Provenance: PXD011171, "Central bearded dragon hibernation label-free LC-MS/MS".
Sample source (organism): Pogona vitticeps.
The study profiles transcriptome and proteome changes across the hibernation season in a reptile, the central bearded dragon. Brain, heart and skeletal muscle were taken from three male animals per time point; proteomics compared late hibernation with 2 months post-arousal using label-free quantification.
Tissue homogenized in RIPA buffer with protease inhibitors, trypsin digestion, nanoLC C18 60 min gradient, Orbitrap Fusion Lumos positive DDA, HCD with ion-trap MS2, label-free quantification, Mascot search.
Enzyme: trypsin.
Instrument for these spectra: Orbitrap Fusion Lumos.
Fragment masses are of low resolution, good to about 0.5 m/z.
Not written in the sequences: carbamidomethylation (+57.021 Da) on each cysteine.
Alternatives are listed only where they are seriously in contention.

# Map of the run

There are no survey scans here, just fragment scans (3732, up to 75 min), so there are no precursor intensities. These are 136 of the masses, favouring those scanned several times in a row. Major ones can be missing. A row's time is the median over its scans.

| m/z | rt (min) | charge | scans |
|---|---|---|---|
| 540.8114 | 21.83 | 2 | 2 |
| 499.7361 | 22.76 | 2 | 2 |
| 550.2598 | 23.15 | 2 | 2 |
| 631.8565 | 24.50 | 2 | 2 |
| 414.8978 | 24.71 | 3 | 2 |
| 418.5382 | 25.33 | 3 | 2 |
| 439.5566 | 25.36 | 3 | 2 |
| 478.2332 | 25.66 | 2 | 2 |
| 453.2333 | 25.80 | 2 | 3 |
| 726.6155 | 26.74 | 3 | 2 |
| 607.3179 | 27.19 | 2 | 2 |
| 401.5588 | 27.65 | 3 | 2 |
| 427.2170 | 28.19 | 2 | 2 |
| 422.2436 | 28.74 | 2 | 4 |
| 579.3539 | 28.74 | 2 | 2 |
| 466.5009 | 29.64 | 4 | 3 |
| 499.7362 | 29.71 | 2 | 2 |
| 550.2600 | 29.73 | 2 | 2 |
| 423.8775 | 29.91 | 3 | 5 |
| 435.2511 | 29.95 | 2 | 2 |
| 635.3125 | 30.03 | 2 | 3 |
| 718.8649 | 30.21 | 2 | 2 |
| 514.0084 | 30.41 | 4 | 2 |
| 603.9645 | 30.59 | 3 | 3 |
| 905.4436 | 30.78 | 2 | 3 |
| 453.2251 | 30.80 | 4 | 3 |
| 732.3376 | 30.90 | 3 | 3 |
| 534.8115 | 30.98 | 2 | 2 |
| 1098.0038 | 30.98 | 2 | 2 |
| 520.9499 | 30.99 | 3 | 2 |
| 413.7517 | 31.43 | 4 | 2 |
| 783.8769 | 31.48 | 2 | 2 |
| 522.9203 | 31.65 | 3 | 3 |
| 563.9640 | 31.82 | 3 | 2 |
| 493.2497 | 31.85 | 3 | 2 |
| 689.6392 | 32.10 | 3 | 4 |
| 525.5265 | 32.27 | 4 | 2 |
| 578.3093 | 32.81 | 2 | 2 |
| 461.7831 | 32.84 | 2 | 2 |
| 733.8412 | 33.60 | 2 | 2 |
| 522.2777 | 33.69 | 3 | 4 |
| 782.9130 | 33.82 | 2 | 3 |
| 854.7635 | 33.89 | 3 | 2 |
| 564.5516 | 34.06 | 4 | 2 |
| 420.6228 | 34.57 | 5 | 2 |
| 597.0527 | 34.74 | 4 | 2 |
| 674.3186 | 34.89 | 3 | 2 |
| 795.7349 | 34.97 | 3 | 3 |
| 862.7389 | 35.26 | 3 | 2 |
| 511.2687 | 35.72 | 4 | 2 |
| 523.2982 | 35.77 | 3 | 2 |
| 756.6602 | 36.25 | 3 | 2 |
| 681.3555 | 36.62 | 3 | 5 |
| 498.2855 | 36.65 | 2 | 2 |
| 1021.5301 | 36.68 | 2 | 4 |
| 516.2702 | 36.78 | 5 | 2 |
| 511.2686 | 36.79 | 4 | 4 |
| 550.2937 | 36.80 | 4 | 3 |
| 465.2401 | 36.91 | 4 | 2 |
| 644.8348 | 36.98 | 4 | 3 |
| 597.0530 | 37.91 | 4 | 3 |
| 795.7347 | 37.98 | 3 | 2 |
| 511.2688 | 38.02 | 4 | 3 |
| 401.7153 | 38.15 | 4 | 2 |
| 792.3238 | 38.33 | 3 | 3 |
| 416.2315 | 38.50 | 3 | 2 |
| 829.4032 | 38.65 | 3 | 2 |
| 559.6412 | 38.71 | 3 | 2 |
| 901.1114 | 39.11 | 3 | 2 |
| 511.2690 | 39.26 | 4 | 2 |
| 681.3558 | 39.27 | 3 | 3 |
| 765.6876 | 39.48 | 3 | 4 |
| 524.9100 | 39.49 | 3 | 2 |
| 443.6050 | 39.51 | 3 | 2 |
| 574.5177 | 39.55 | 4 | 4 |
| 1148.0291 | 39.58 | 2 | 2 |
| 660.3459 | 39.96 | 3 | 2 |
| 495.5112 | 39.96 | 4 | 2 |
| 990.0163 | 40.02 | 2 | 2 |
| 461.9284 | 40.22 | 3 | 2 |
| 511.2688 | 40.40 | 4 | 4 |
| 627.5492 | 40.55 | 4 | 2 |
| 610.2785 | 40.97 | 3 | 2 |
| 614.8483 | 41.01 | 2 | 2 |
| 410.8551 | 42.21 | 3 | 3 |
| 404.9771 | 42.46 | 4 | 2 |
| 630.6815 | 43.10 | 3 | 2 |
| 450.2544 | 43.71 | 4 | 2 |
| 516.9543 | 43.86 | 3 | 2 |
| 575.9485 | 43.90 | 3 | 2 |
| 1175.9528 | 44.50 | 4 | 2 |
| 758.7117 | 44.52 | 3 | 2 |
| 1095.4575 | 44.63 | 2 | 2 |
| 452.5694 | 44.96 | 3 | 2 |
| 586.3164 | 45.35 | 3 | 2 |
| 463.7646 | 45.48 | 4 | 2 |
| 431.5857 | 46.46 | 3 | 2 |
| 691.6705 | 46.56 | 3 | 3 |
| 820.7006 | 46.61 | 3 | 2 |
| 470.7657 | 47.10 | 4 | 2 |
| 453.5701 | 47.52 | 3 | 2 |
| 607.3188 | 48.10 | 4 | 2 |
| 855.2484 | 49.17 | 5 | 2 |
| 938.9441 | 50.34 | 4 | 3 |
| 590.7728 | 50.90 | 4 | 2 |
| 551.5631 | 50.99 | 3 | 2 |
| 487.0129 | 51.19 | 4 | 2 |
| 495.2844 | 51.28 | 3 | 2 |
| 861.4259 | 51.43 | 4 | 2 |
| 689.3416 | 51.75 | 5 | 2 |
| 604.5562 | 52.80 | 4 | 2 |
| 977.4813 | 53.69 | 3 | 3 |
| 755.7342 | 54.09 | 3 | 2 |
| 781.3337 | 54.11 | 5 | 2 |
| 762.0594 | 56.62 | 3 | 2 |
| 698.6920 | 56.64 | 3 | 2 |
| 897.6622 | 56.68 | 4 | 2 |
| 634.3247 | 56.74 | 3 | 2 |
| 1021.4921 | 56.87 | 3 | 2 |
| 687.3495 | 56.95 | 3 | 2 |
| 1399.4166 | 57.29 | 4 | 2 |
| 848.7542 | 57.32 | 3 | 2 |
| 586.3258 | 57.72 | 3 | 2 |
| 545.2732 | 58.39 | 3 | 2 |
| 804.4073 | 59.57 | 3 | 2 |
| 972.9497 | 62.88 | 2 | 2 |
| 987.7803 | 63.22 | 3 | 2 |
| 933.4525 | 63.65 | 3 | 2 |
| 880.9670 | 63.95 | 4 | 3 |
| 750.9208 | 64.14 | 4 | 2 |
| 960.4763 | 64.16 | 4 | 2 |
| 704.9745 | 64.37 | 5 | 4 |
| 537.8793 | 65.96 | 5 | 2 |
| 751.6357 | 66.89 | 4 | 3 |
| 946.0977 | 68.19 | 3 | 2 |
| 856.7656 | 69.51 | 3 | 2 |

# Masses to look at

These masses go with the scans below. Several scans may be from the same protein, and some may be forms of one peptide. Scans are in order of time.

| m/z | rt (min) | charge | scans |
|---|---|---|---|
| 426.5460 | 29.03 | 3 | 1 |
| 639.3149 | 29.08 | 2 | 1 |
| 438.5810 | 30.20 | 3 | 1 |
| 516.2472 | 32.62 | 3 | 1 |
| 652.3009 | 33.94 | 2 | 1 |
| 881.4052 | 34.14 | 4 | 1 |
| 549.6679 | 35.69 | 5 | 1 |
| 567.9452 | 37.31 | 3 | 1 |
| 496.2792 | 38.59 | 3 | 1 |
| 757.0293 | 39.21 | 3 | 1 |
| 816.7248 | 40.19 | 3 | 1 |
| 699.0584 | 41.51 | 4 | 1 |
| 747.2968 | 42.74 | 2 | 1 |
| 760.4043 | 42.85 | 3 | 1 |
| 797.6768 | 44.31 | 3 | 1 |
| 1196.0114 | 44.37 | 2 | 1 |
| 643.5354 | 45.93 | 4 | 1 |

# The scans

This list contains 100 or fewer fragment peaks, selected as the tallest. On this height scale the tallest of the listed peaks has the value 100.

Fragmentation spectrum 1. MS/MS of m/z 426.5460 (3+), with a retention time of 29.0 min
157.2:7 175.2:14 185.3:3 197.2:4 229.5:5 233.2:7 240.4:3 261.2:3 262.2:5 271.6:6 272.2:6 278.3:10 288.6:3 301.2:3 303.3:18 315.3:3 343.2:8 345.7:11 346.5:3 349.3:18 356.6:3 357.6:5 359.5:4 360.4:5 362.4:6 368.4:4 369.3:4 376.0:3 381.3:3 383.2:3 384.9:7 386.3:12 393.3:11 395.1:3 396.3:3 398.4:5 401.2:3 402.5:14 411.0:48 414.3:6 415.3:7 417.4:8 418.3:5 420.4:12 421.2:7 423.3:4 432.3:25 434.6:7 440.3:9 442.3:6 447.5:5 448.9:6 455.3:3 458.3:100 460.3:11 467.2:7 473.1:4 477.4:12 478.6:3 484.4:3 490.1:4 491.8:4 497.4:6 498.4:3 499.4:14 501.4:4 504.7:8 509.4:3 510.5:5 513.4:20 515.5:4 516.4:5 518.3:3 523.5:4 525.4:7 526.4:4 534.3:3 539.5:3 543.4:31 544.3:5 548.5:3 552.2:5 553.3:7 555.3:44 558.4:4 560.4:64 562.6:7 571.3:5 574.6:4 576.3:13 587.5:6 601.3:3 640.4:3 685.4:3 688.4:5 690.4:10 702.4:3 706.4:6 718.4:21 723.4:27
Likeliest peptide: GREDPYQEKR, high, 99%
Source protein: Protein bassoon isoform X1 (BSN, A0ABM5FKL8)
Annotation:
  175.2 y1
  303.3 y2
  432.3 y3
  560.4 y4
  723.4 y5
  411.0 y6^2+
  343.2 b3
  458.3 b4
  555.3 b5
  278.3 b5^2+
  718.4 b6
  440.3 b4-H2O
  543.4 b9-H2O^2+ or y4-NH3

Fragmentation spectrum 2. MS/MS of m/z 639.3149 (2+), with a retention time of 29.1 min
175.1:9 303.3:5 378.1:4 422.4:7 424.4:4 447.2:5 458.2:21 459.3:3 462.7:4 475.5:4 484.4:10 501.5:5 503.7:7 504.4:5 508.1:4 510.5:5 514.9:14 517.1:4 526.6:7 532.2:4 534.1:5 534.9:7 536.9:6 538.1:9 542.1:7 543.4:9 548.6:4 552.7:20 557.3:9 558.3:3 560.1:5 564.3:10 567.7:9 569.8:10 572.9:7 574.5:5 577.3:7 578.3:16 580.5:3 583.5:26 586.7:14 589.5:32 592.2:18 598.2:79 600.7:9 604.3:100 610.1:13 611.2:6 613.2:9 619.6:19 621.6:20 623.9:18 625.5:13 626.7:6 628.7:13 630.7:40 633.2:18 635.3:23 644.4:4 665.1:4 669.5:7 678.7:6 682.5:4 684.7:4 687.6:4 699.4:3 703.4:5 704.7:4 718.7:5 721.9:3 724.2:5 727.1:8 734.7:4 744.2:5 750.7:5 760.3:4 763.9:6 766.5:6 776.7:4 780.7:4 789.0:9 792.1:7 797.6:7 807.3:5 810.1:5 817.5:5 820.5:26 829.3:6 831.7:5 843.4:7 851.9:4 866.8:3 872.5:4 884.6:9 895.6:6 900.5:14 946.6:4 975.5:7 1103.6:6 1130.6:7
Same neutral mass as scan 1, at another charge and at about the same time. Recurring here: scan 1's b4, y1 and y2.
Likeliest peptide: GREDPYQEKR, fairly high, 85% / other, very low, 15%
Source protein: Protein bassoon isoform X1 (BSN, A0ABM5FKL8)
Annotation:
  175.1 y1
  303.3 y2
  820.5 y6
  458.2 b4
  975.5 b8
  1103.6 b9
  829.3 b7-NH3
  543.4 y4-NH3 or b9-H2O^2+
  630.7 prec-H2O^2+
  459.3 b4 isotope

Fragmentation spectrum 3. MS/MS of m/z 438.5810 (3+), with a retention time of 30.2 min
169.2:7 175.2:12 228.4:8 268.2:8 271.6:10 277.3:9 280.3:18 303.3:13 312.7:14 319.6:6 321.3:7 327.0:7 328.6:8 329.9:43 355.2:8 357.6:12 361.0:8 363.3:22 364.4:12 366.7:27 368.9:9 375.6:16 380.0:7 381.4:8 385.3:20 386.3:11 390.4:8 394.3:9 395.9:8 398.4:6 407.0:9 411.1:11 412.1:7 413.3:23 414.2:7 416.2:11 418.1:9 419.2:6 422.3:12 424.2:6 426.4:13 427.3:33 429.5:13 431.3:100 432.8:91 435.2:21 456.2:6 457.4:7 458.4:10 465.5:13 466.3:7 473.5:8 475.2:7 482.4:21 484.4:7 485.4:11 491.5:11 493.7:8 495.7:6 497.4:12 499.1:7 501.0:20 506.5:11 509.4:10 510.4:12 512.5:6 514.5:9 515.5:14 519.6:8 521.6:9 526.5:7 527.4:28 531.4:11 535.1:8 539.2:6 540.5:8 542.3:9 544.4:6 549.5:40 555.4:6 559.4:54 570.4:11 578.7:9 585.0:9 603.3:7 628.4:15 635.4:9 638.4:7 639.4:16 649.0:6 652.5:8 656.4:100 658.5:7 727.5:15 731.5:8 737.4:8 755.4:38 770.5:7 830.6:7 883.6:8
Likeliest peptide: QRLEEVKQQR, high, 99%
Source protein: Protein bassoon isoform X1 (BSN, A0ABM5FKL8)
Annotation:
  175.2 y1
  303.3 y2
  431.3 y3
  559.4 y4
  280.3 y4^2+
  658.5 y5
  329.9 y5^2+
  394.3 y6^2+
  515.5 y8^2+
  398.4 b3
  527.4 b4
  656.4 b5
  328.6 b5^2+
  755.4 b6
  883.6 b7
  570.4 b9^2+
  413.3 y3-H2O
  542.3 y4-NH3
  770.5 y6-NH3
  268.2 b2-NH3
  638.4 b5-H2O
  737.4 b6-H2O
  506.5 b8^2+ or y8-H2O^2+
  432.8 prec-H2O^3+
  414.2 y3-H2O isotope

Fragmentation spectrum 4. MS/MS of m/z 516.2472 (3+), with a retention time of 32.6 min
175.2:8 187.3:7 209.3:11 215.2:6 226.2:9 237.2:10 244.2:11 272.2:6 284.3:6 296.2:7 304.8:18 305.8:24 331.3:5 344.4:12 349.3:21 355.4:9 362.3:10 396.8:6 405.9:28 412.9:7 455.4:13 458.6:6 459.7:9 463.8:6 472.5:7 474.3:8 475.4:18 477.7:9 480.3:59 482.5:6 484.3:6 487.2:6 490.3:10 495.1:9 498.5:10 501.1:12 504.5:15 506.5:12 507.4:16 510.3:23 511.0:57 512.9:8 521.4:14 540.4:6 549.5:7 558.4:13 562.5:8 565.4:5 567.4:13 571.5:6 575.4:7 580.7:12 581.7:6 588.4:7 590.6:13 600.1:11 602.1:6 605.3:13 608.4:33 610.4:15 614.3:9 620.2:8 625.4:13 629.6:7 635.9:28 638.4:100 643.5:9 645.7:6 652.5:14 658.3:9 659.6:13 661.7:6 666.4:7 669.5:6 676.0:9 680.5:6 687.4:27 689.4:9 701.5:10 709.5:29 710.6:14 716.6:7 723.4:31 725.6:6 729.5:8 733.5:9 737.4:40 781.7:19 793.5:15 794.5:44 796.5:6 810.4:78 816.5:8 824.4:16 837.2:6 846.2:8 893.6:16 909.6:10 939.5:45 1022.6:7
Likeliest peptide: SRSSGYVSDKMSSR, high, 99%
Source protein: Protein bassoon isoform X1 (BSN, A0ABM5FKL8)
Annotation:
  175.2 y1
  349.3 y3
  480.3 y4
  608.4 y5
  304.8 y5^2+
  723.4 y6
  362.3 y6^2+
  810.4 y7
  405.9 y7^2+
  909.6 y8
  455.4 y8^2+
  565.4 y10^2+
  652.5 y12^2+
  244.2 b2
  475.4 b5
  638.4 b6
  737.4 b7
  824.4 b8
  412.9 b8^2+
  939.5 b9
  793.5 y7-NH3
  226.2 b2-H2O
  600.1 b11^2+ or y11-H2O^2+
  643.5 b12^2+ or y12-H2O^2+
  510.3 prec-H2O^3+

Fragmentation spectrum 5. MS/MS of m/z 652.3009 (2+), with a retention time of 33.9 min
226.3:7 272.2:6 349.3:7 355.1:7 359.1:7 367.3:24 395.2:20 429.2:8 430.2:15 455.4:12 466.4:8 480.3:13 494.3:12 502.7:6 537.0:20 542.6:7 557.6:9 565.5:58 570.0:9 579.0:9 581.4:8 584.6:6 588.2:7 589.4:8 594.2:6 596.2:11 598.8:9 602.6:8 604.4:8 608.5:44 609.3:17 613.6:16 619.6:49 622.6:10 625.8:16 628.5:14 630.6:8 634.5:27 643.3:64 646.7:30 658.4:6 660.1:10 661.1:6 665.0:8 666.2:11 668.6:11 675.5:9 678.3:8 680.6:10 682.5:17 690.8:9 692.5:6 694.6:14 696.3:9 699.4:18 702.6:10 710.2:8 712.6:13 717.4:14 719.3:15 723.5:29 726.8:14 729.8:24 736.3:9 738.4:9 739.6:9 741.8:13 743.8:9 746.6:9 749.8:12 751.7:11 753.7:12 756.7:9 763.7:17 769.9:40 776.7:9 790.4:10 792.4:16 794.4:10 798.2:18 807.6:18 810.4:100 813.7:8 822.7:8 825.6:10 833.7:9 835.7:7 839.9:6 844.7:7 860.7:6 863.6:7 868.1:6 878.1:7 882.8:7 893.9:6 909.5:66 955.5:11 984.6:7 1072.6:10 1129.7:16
Against scan 4, the neutral mass is about 243.13 Da lighter. Shared peaks include that scan's y3, y4, y5, y6, y7, y8 and y8^2+. Moved by the same mass: that scan's b6 to 395.2 (b4 here), b7 to 494.3 (b5 here), b8 to 581.4 (b6 here), b9 to 696.3 (b7 here).
Likeliest peptide: SSGYVSDKMSSR, high, 99%
Source protein: Protein bassoon isoform X1 (BSN, A0ABM5FKL8)
Annotation:
  349.3 y3
  480.3 y4
  608.5 y5
  723.5 y6
  810.4 y7
  909.5 y8
  455.4 y8^2+
  1072.6 y9
  537.0 y9^2+
  395.2 b4
  494.3 b5
  581.4 b6
  696.3 b7
  955.5 b9
  792.4 y7-H2O
  367.3 a4
  466.4 a5
  565.5 y10^2+ or b11^2+
  1129.7 y10 or b11
  643.3 prec-H2O^2+

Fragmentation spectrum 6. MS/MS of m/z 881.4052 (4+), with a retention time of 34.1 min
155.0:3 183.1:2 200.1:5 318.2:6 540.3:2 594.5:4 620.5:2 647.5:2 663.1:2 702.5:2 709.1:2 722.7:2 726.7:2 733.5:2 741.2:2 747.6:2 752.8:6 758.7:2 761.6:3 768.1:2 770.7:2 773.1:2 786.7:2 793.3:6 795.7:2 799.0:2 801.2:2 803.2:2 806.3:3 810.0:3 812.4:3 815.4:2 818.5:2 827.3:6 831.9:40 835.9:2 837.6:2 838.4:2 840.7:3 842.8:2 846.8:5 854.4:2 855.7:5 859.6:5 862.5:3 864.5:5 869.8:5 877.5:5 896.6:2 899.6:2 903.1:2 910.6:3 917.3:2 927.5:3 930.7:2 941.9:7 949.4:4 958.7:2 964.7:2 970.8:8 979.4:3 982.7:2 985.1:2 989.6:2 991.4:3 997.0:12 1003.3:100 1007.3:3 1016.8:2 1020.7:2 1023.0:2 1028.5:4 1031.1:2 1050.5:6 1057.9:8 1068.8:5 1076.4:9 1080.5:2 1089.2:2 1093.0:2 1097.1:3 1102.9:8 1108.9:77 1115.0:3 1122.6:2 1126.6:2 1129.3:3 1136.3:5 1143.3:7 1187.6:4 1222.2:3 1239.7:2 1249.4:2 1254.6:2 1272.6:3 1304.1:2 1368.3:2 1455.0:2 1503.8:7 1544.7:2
Likeliest peptide: AQPGYPSSEYSQQSRQPSGYHHTSESQKSQR, high, 99%
Source protein: Protein bassoon isoform X1 (BSN, A0ABM5FKL8)
Annotation:
  733.5 y6
  862.5 y7
  949.4 y8
  1187.6 y10
  1007.3 y17^2+
  1222.2 y21^2+
  970.8 y25^3+
  1076.4 y28^3+
  1108.9 y29^3+
  200.1 b2
  997.0 y26-H2O^3+ or b27-NH3^3+

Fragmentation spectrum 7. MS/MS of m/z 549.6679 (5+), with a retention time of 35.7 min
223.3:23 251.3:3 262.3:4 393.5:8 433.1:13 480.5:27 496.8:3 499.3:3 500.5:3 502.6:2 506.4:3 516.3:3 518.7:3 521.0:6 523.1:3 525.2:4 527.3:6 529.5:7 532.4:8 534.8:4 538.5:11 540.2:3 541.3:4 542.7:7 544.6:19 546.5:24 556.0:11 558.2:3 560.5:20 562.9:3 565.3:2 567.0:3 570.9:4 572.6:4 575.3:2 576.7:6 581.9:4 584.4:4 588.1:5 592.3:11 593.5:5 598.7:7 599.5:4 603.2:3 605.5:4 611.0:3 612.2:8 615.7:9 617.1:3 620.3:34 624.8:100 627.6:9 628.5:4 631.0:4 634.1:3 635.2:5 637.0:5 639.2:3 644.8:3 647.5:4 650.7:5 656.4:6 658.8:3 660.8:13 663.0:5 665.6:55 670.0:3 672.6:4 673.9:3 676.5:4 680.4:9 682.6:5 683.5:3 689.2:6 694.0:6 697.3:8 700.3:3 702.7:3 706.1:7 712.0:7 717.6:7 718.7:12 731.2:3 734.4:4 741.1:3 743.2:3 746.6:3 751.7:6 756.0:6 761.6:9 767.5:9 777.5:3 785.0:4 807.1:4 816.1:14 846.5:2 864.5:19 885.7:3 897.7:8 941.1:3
Likeliest peptide: SYERESMERPQKGSSKPSSLSMSR, high, 99%
Source protein: Protein bassoon isoform X1 (BSN, A0ABM5FKL8)
Annotation:
  262.3 y2
  480.5 y4
  680.4 y6
  767.5 y7
  864.5 y8
  433.1 y8^2+
  251.3 b2
  665.6 b5
  761.6 b12^2+
  223.3 a2
  546.5 prec-H2O^5+

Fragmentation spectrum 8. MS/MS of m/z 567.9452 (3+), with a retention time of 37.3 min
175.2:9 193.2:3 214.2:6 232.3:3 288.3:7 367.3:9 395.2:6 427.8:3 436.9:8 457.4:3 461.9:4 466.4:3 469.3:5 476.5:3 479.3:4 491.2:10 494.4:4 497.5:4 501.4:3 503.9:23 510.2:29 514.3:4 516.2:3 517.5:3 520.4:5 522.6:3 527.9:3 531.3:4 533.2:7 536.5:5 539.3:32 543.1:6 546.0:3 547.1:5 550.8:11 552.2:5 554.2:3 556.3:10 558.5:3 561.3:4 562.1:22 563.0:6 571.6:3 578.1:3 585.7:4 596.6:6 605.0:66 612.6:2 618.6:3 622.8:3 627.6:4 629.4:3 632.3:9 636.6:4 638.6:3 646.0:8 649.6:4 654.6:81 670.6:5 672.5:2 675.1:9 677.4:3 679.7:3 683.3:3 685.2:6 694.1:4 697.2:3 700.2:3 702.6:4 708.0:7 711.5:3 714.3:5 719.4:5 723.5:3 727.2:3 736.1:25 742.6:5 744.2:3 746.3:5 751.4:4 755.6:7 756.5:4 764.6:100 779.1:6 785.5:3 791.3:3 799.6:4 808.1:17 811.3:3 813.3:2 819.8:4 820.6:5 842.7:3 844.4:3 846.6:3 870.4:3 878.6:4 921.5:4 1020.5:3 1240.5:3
Against scan 5, the neutral mass is about 398.23 Da heavier. Recurring here: scan 5's b4 and b5. Shifted by that mass, divided by the ion's charge: that scan's y4 to 878.6 (y7 here), y8^2+ to 654.6 (y11^2+ here), y9^2+ to 736.1 (y12^2+ here).
Likeliest peptide: SSGYVSDKMSSREIR, high, 99%
Source protein: Protein bassoon isoform X1 (BSN, A0ABM5FKL8)
Annotation:
  288.3 y2
  878.6 y7
  503.9 y8^2+
  605.0 y10^2+
  654.6 y11^2+
  736.1 y12^2+
  491.2 y12^3+
  808.1 y14^2+
  539.3 y14^3+
  232.3 b3
  395.2 b4
  494.4 b5
  367.3 a4
  175.2 y1 or b2
  510.2 y13^3+ or b14^3+
  556.3 b11-H2O^2+ or y4-NH3
  764.6 y13^2+ or b14^2+

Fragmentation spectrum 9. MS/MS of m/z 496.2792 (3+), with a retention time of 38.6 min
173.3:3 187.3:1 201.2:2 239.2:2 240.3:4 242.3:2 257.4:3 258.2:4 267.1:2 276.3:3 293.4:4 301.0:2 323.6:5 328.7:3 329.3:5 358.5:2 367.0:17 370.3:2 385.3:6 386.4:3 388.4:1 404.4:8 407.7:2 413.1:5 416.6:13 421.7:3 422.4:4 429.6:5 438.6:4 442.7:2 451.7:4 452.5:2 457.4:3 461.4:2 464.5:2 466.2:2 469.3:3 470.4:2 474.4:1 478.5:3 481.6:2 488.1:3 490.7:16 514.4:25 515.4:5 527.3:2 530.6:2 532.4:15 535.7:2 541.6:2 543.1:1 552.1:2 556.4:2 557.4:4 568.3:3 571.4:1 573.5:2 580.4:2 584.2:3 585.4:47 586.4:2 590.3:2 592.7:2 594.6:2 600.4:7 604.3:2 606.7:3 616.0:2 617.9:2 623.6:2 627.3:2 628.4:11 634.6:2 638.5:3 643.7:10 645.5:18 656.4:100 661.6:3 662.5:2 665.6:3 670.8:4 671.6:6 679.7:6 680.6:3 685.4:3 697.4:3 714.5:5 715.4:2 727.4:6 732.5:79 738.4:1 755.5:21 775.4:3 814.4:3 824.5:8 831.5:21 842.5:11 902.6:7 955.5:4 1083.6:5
Likeliest peptide: RLDEAAVSLQKEK, high, 99%
Source protein: Gamma-soluble NSF attachment protein (NAPG, A0A6J0TSN5)
Annotation:
  276.3 y2
  404.4 y3
  532.4 y4
  645.5 y5
  732.5 y6
  367.0 y6^2+
  831.5 y7
  416.6 y7^2+
  902.6 y8
  385.3 b3
  514.4 b4
  585.4 b5
  656.4 b6
  328.7 b6^2+
  755.5 b7
  842.5 b8
  1083.6 b10
  628.4 y5-NH3
  714.5 y6-H2O
  568.3 b5-NH3
  824.5 b8-H2O
  490.7 prec-H2O^3+
  586.4 b5 isotope

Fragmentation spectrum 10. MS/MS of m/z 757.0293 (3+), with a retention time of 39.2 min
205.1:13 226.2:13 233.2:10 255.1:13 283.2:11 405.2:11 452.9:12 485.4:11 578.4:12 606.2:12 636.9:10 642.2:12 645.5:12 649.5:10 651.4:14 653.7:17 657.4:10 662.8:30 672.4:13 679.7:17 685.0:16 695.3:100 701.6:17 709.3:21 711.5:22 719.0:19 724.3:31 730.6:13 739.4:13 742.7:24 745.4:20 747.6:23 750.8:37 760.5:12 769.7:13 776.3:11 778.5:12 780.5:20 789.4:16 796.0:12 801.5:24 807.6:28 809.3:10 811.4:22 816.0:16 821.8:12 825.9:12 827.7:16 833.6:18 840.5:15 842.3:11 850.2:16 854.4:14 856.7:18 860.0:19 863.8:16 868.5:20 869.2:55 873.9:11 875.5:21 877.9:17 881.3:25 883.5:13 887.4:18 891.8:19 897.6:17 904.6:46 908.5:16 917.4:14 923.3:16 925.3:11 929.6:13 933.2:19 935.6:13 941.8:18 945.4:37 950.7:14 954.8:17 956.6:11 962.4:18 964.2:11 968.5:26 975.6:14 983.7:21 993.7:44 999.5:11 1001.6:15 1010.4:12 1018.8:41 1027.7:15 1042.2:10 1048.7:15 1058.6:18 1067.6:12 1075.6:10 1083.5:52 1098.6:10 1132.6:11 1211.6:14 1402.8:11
Likeliest peptide: TMATKPEADIKDSTAMSESQK, high, 99%
Source protein: Protein bassoon isoform X1 (BSN, A0ABM5FKL8)
Annotation:
  578.4 y5
  709.3 y6
  780.5 y7
  881.3 y8
  968.5 y9
  1083.5 y10
  1211.6 y11
  662.8 y12^2+
  869.2 y16^2+
  933.2 y17^2+
  983.7 y18^2+
  1018.8 y19^2+
  233.2 b2
  405.2 b4
  945.4 b9
  1058.6 b10
  651.4 b12^2+
  695.3 b13^2+
  745.4 b14^2+
  205.1 a2

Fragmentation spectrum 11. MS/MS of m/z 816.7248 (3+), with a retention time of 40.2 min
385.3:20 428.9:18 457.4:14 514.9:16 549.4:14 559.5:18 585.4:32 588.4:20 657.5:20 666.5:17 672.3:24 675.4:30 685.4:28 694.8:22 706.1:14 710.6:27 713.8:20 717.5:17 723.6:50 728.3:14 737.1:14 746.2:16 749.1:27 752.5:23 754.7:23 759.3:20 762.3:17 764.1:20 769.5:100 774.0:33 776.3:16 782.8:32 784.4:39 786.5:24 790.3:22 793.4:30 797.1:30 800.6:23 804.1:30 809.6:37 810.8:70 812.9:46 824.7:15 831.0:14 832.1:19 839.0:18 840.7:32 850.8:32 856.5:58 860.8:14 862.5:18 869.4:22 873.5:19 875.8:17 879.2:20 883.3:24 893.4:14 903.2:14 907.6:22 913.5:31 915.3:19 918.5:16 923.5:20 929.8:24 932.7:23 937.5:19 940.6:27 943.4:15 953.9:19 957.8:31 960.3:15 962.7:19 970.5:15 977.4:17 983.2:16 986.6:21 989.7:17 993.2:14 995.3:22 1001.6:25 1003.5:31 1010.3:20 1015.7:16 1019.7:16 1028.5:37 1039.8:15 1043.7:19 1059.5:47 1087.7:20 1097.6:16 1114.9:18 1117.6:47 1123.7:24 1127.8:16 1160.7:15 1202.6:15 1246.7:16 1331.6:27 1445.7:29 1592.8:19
Likeliest peptide: LRHDYVEDSSEGGFSPSPGRQK, high, 99%
Source protein: Protein bassoon isoform X1 (BSN, A0ABM5FKL8)
Annotation:
  585.4 y5
  672.3 y6
  769.5 y7
  385.3 y7^2+
  856.5 y8
  428.9 y8^2+
  1003.5 y9
  1117.6 y11
  559.5 y11^2+
  1246.7 y12
  685.4 b5
  784.4 b6
  913.5 b7
  457.4 b7^2+
  1028.5 b8
  514.9 b8^2+
  1202.6 b10
  1331.6 b11
  666.5 b11^2+
  694.8 b12^2+
  1445.7 b13
  723.6 b13^2+
  1592.8 b14
  797.1 b14^2+
  840.7 b15^2+
  932.7 b17^2+
  1087.7 b20^2+
  986.6 y9-NH3
  923.5 b17-H2O^2+
  810.8 prec-H2O^3+

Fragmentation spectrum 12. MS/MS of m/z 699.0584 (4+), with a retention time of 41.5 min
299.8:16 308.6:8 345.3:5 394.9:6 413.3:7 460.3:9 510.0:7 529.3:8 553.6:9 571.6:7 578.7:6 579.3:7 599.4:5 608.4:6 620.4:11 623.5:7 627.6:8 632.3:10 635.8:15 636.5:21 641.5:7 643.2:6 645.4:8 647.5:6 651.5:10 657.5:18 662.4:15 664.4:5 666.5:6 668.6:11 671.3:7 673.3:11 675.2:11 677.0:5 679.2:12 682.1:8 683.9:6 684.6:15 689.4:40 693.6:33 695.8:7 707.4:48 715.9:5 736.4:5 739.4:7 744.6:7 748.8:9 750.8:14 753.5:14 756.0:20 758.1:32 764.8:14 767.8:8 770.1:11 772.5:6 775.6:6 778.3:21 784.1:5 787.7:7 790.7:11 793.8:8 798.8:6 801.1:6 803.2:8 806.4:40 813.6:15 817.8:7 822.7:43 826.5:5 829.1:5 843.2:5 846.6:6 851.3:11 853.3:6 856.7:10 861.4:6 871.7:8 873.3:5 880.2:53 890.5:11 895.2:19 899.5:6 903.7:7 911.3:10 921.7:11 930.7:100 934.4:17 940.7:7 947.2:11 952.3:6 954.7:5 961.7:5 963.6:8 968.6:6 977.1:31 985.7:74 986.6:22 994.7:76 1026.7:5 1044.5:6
Likeliest peptide: RSTDCSVQTDEEDNGEWEQPVRR, high, 99%
Source protein: Protein bassoon isoform X1 (BSN, A0ABM5FKL8)
Annotation:
  635.8 y10^2+
  693.6 y11^2+
  758.1 y12^2+
  822.7 y13^2+
  880.2 y14^2+
  930.7 y15^2+
  994.7 y16^2+
  345.3 b3
  460.3 b4
  620.4 b5
  707.4 b6
  806.4 b7
  934.4 b8
  689.4 b6-H2O
  753.5 b13-H2O^2+

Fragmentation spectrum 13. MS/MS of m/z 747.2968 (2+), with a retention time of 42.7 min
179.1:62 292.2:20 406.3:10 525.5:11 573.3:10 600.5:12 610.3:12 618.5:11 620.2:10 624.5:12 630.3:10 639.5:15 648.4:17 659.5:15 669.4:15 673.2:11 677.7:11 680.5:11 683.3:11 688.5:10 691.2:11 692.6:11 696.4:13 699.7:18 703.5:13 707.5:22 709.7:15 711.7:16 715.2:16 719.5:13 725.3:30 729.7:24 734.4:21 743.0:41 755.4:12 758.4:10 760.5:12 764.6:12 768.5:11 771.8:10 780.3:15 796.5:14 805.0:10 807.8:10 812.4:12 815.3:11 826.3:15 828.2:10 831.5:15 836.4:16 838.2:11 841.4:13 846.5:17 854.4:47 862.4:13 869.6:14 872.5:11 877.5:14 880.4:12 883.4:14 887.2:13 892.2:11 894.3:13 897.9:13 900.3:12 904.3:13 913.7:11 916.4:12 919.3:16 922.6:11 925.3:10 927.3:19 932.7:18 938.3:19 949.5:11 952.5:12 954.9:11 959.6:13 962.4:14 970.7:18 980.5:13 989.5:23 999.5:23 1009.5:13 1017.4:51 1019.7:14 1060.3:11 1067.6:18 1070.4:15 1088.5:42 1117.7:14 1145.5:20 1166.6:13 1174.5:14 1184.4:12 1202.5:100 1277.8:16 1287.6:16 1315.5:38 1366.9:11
Likeliest peptide: VHEEDDEYAGGLC, high, 99%
Source protein: Gamma-soluble NSF attachment protein (NAPG, A0A6J0TSN5)
Annotation:
  179.1 y1
  292.2 y2
  406.3 y4
  999.5 y9
  610.3 b5
  725.3 b6
  854.4 b7
  1017.4 b8
  1088.5 b9
  1145.5 b10
  1202.5 b11
  1315.5 b12
  836.4 b7-H2O
  1070.4 b9-H2O

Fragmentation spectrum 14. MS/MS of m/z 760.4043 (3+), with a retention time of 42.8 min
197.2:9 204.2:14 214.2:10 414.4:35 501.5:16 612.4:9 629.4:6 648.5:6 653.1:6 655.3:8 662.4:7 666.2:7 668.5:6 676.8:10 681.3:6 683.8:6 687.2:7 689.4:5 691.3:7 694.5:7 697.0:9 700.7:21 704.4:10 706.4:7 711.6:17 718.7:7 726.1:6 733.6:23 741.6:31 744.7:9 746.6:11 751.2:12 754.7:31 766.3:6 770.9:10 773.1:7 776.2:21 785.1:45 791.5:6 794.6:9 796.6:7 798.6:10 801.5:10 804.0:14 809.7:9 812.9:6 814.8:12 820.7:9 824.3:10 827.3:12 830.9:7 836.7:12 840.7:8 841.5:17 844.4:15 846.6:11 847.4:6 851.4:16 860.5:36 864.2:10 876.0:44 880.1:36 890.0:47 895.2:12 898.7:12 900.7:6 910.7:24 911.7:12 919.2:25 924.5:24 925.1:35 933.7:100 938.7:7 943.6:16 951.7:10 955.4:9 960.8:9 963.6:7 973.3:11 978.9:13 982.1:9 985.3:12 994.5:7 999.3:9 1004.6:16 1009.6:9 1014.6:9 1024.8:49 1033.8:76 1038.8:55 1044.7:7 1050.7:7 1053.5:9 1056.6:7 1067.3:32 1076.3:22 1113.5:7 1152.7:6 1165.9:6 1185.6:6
Likeliest peptide: GRPPIRTQTSEEESPISPLGK, high, 99%
Source protein: Protein bassoon isoform X1 (BSN, A0ABM5FKL8)
Annotation:
  204.2 y2
  414.4 y4
  501.5 y5
  711.6 y7
  798.6 y8
  1056.6 y10
  1185.6 y11
  880.1 y16^2+
  985.3 y18^2+
  1033.8 y19^2+
  214.2 b2
  612.4 b11^2+
  676.8 b12^2+
  785.1 b14^2+
  890.0 b16^2+
  933.7 b17^2+
  982.1 b18^2+
  1038.8 b19^2+
  1067.3 b20^2+
  694.5 y7-NH3
  197.2 b2-NH3
  973.3 b18-H2O^2+
  741.6 b13^2+ or y20^3+
  754.7 prec-H2O^3+

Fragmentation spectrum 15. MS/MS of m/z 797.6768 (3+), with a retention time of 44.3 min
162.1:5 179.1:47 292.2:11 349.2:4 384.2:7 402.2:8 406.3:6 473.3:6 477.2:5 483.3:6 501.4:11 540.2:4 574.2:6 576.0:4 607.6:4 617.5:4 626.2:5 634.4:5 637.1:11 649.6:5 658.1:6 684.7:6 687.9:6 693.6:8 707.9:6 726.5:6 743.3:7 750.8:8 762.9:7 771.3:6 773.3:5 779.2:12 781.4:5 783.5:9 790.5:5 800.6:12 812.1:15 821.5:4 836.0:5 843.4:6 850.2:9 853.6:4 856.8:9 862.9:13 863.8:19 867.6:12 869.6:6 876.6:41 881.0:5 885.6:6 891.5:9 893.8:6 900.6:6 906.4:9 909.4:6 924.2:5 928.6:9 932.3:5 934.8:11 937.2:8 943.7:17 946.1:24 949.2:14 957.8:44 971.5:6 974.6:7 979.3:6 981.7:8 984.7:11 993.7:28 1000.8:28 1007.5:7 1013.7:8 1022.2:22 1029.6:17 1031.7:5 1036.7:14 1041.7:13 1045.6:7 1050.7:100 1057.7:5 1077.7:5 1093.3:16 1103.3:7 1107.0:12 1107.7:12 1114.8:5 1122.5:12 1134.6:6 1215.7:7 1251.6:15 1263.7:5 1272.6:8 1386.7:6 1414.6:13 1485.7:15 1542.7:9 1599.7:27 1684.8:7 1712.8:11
Compared with scan 13, this peptide measures about 897.43 Da heavier. Shared peaks include scan 13's y1, y2 and y4.
Likeliest peptide: ADGSAVPGSRVHEEDDEYAGGLC, high, 99%
Source protein: Gamma-soluble NSF attachment protein (NAPG, A0A6J0TSN5)
Annotation:
  179.1 y1
  292.2 y2
  349.2 y3
  406.3 y4
  477.2 y5
  946.1 y17^2+
  402.2 b5
  501.4 b6
  1134.6 b12
  1263.7 b13
  812.1 b16^2+
  876.6 b17^2+
  957.8 b18^2+
  993.7 b19^2+
  1050.7 b21^2+
  1107.0 b22^2+
  384.2 b5-H2O
  483.3 b6-H2O
  867.6 b17-H2O^2+
  949.2 b18-H2O^2+
  1041.7 b21-H2O^2+
  1022.2 b20^2+ or y19-H2O^2+

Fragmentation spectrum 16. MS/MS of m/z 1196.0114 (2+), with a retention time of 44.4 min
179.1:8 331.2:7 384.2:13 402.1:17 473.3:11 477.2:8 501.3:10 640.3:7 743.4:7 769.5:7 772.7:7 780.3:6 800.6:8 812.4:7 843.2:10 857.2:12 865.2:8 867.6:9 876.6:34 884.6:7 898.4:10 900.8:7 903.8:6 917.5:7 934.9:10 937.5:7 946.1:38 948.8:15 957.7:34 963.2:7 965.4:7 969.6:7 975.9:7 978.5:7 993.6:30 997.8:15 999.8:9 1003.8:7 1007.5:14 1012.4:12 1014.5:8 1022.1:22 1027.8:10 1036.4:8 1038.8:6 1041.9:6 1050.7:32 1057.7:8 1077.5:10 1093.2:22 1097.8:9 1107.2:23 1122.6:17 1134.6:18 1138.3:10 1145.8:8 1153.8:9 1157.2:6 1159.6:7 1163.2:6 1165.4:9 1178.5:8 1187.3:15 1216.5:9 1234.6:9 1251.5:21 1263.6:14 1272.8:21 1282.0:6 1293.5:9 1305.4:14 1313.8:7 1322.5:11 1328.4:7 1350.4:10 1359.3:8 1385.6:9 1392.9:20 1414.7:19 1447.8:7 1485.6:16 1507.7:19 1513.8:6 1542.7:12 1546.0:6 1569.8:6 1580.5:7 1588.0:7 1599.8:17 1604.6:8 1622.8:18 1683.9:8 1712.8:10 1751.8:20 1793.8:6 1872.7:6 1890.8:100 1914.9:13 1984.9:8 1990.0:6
The same neutral mass as scan 15, in a different charge state and at about the same time. The peaks in common include scan 15's b13, b17^2+, b19^2+, b21^2+, b22^2+, y1, y5 and y17^2+.
Likeliest peptide: ADGSAVPGSRVHEEDDEYAGGLC, high, 99%
Source protein: Gamma-soluble NSF attachment protein (NAPG, A0A6J0TSN5)
Annotation:
  179.1 y1
  477.2 y5
  640.3 y6
  769.5 y7
  1793.8 y16
  1890.8 y17
  946.1 y17^2+
  1990.0 y18
  402.1 b5
  501.3 b6
  898.4 b10
  997.8 b11
  1134.6 b12
  1263.6 b13
  1392.9 b14
  1507.7 b15
  1622.8 b16
  1751.8 b17
  876.6 b17^2+
  1914.9 b18
  993.6 b19^2+
  1050.7 b21^2+
  1107.2 b22^2+
  1872.7 y17-H2O
  384.2 b5-H2O
  1604.6 b16-H2O
  473.3 a6
  969.6 a11
  1022.1 b20^2+ or y19-H2O^2+
  1187.3 prec-H2O^2+

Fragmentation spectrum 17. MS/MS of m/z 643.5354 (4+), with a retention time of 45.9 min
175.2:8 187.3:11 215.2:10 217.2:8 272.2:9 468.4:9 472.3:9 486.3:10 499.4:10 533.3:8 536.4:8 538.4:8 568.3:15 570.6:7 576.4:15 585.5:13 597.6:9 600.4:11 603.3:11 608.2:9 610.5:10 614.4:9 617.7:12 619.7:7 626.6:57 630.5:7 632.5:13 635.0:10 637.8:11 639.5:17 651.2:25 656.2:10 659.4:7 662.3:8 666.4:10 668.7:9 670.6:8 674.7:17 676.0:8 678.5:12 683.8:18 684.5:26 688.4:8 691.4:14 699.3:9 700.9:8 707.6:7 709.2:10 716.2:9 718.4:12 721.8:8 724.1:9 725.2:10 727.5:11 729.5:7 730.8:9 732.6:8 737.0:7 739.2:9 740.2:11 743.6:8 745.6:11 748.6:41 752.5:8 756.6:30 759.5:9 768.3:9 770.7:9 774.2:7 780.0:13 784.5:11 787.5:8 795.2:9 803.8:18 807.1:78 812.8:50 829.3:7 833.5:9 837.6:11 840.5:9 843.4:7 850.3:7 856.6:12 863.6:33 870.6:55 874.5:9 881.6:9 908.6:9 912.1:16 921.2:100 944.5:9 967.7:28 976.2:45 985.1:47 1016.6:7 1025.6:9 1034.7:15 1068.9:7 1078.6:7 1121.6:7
Likeliest peptide: ITDSSVQTDEEDGEEHFYASRR, high, 99%
Source protein: Protein bassoon isoform X1 (BSN, A0ABM5FKL8)
Annotation:
  175.2 y1
  626.6 y10^2+
  683.8 y11^2+
  748.6 y12^2+
  812.8 y13^2+
  870.6 y14^2+
  921.2 y15^2+
  985.1 y16^2+
  1034.7 y17^2+
  215.2 b2
  976.2 y16-H2O^2+
  603.3 b6 or b11^2+

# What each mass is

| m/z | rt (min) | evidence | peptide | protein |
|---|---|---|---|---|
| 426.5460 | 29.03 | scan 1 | GREDPYQEKR | BSN |
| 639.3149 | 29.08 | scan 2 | GREDPYQEKR | BSN |
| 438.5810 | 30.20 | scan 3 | QRLEEVKQQR | BSN |
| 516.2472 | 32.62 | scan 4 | SRSSGYVSDKMSSR | BSN |
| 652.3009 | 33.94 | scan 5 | SSGYVSDKMSSR | BSN |
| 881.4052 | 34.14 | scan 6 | AQPGYPSSEYSQQSRQPSGYHHTSESQKSQR | BSN |
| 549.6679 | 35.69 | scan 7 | SYERESMERPQKGSSKPSSLSMSR | BSN |
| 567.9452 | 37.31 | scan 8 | SSGYVSDKMSSREIR | BSN |
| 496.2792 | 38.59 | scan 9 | RLDEAAVSLQKEK | NAPG |
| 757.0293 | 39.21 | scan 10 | TMATKPEADIKDSTAMSESQK | BSN |
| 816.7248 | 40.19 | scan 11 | LRHDYVEDSSEGGFSPSPGRQK | BSN |
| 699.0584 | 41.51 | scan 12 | RSTDCSVQTDEEDNGEWEQPVRR | BSN |
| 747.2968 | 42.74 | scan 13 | VHEEDDEYAGGLC | NAPG |
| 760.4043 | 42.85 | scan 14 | GRPPIRTQTSEEESPISPLGK | BSN |
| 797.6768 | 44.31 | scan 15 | ADGSAVPGSRVHEEDDEYAGGLC | NAPG |
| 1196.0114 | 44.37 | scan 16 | ADGSAVPGSRVHEEDDEYAGGLC | NAPG |
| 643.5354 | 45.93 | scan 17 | ITDSSVQTDEEDGEEHFYASRR | BSN |

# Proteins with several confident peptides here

- Scans 1, 2, 3, 4, 5, 6, 7, 8, 10, 11, 12, 14 and 17: 12 peptides of Protein bassoon isoform X1 (BSN, A0ABM5FKL8). These scans cover residues 601-621, 776-797, 975-984, 1248-1257, 2623-2644, 2649-2671, 3511-3527, 3530-3574 and 3765-3795 of its 4044 residues.
- Scans 9, 13, 15 and 16: 3 peptides of Gamma-soluble NSF attachment protein (NAPG, A0A6J0TSN5). These scans cover residues 169-181 and 292-314 of its 314 residues.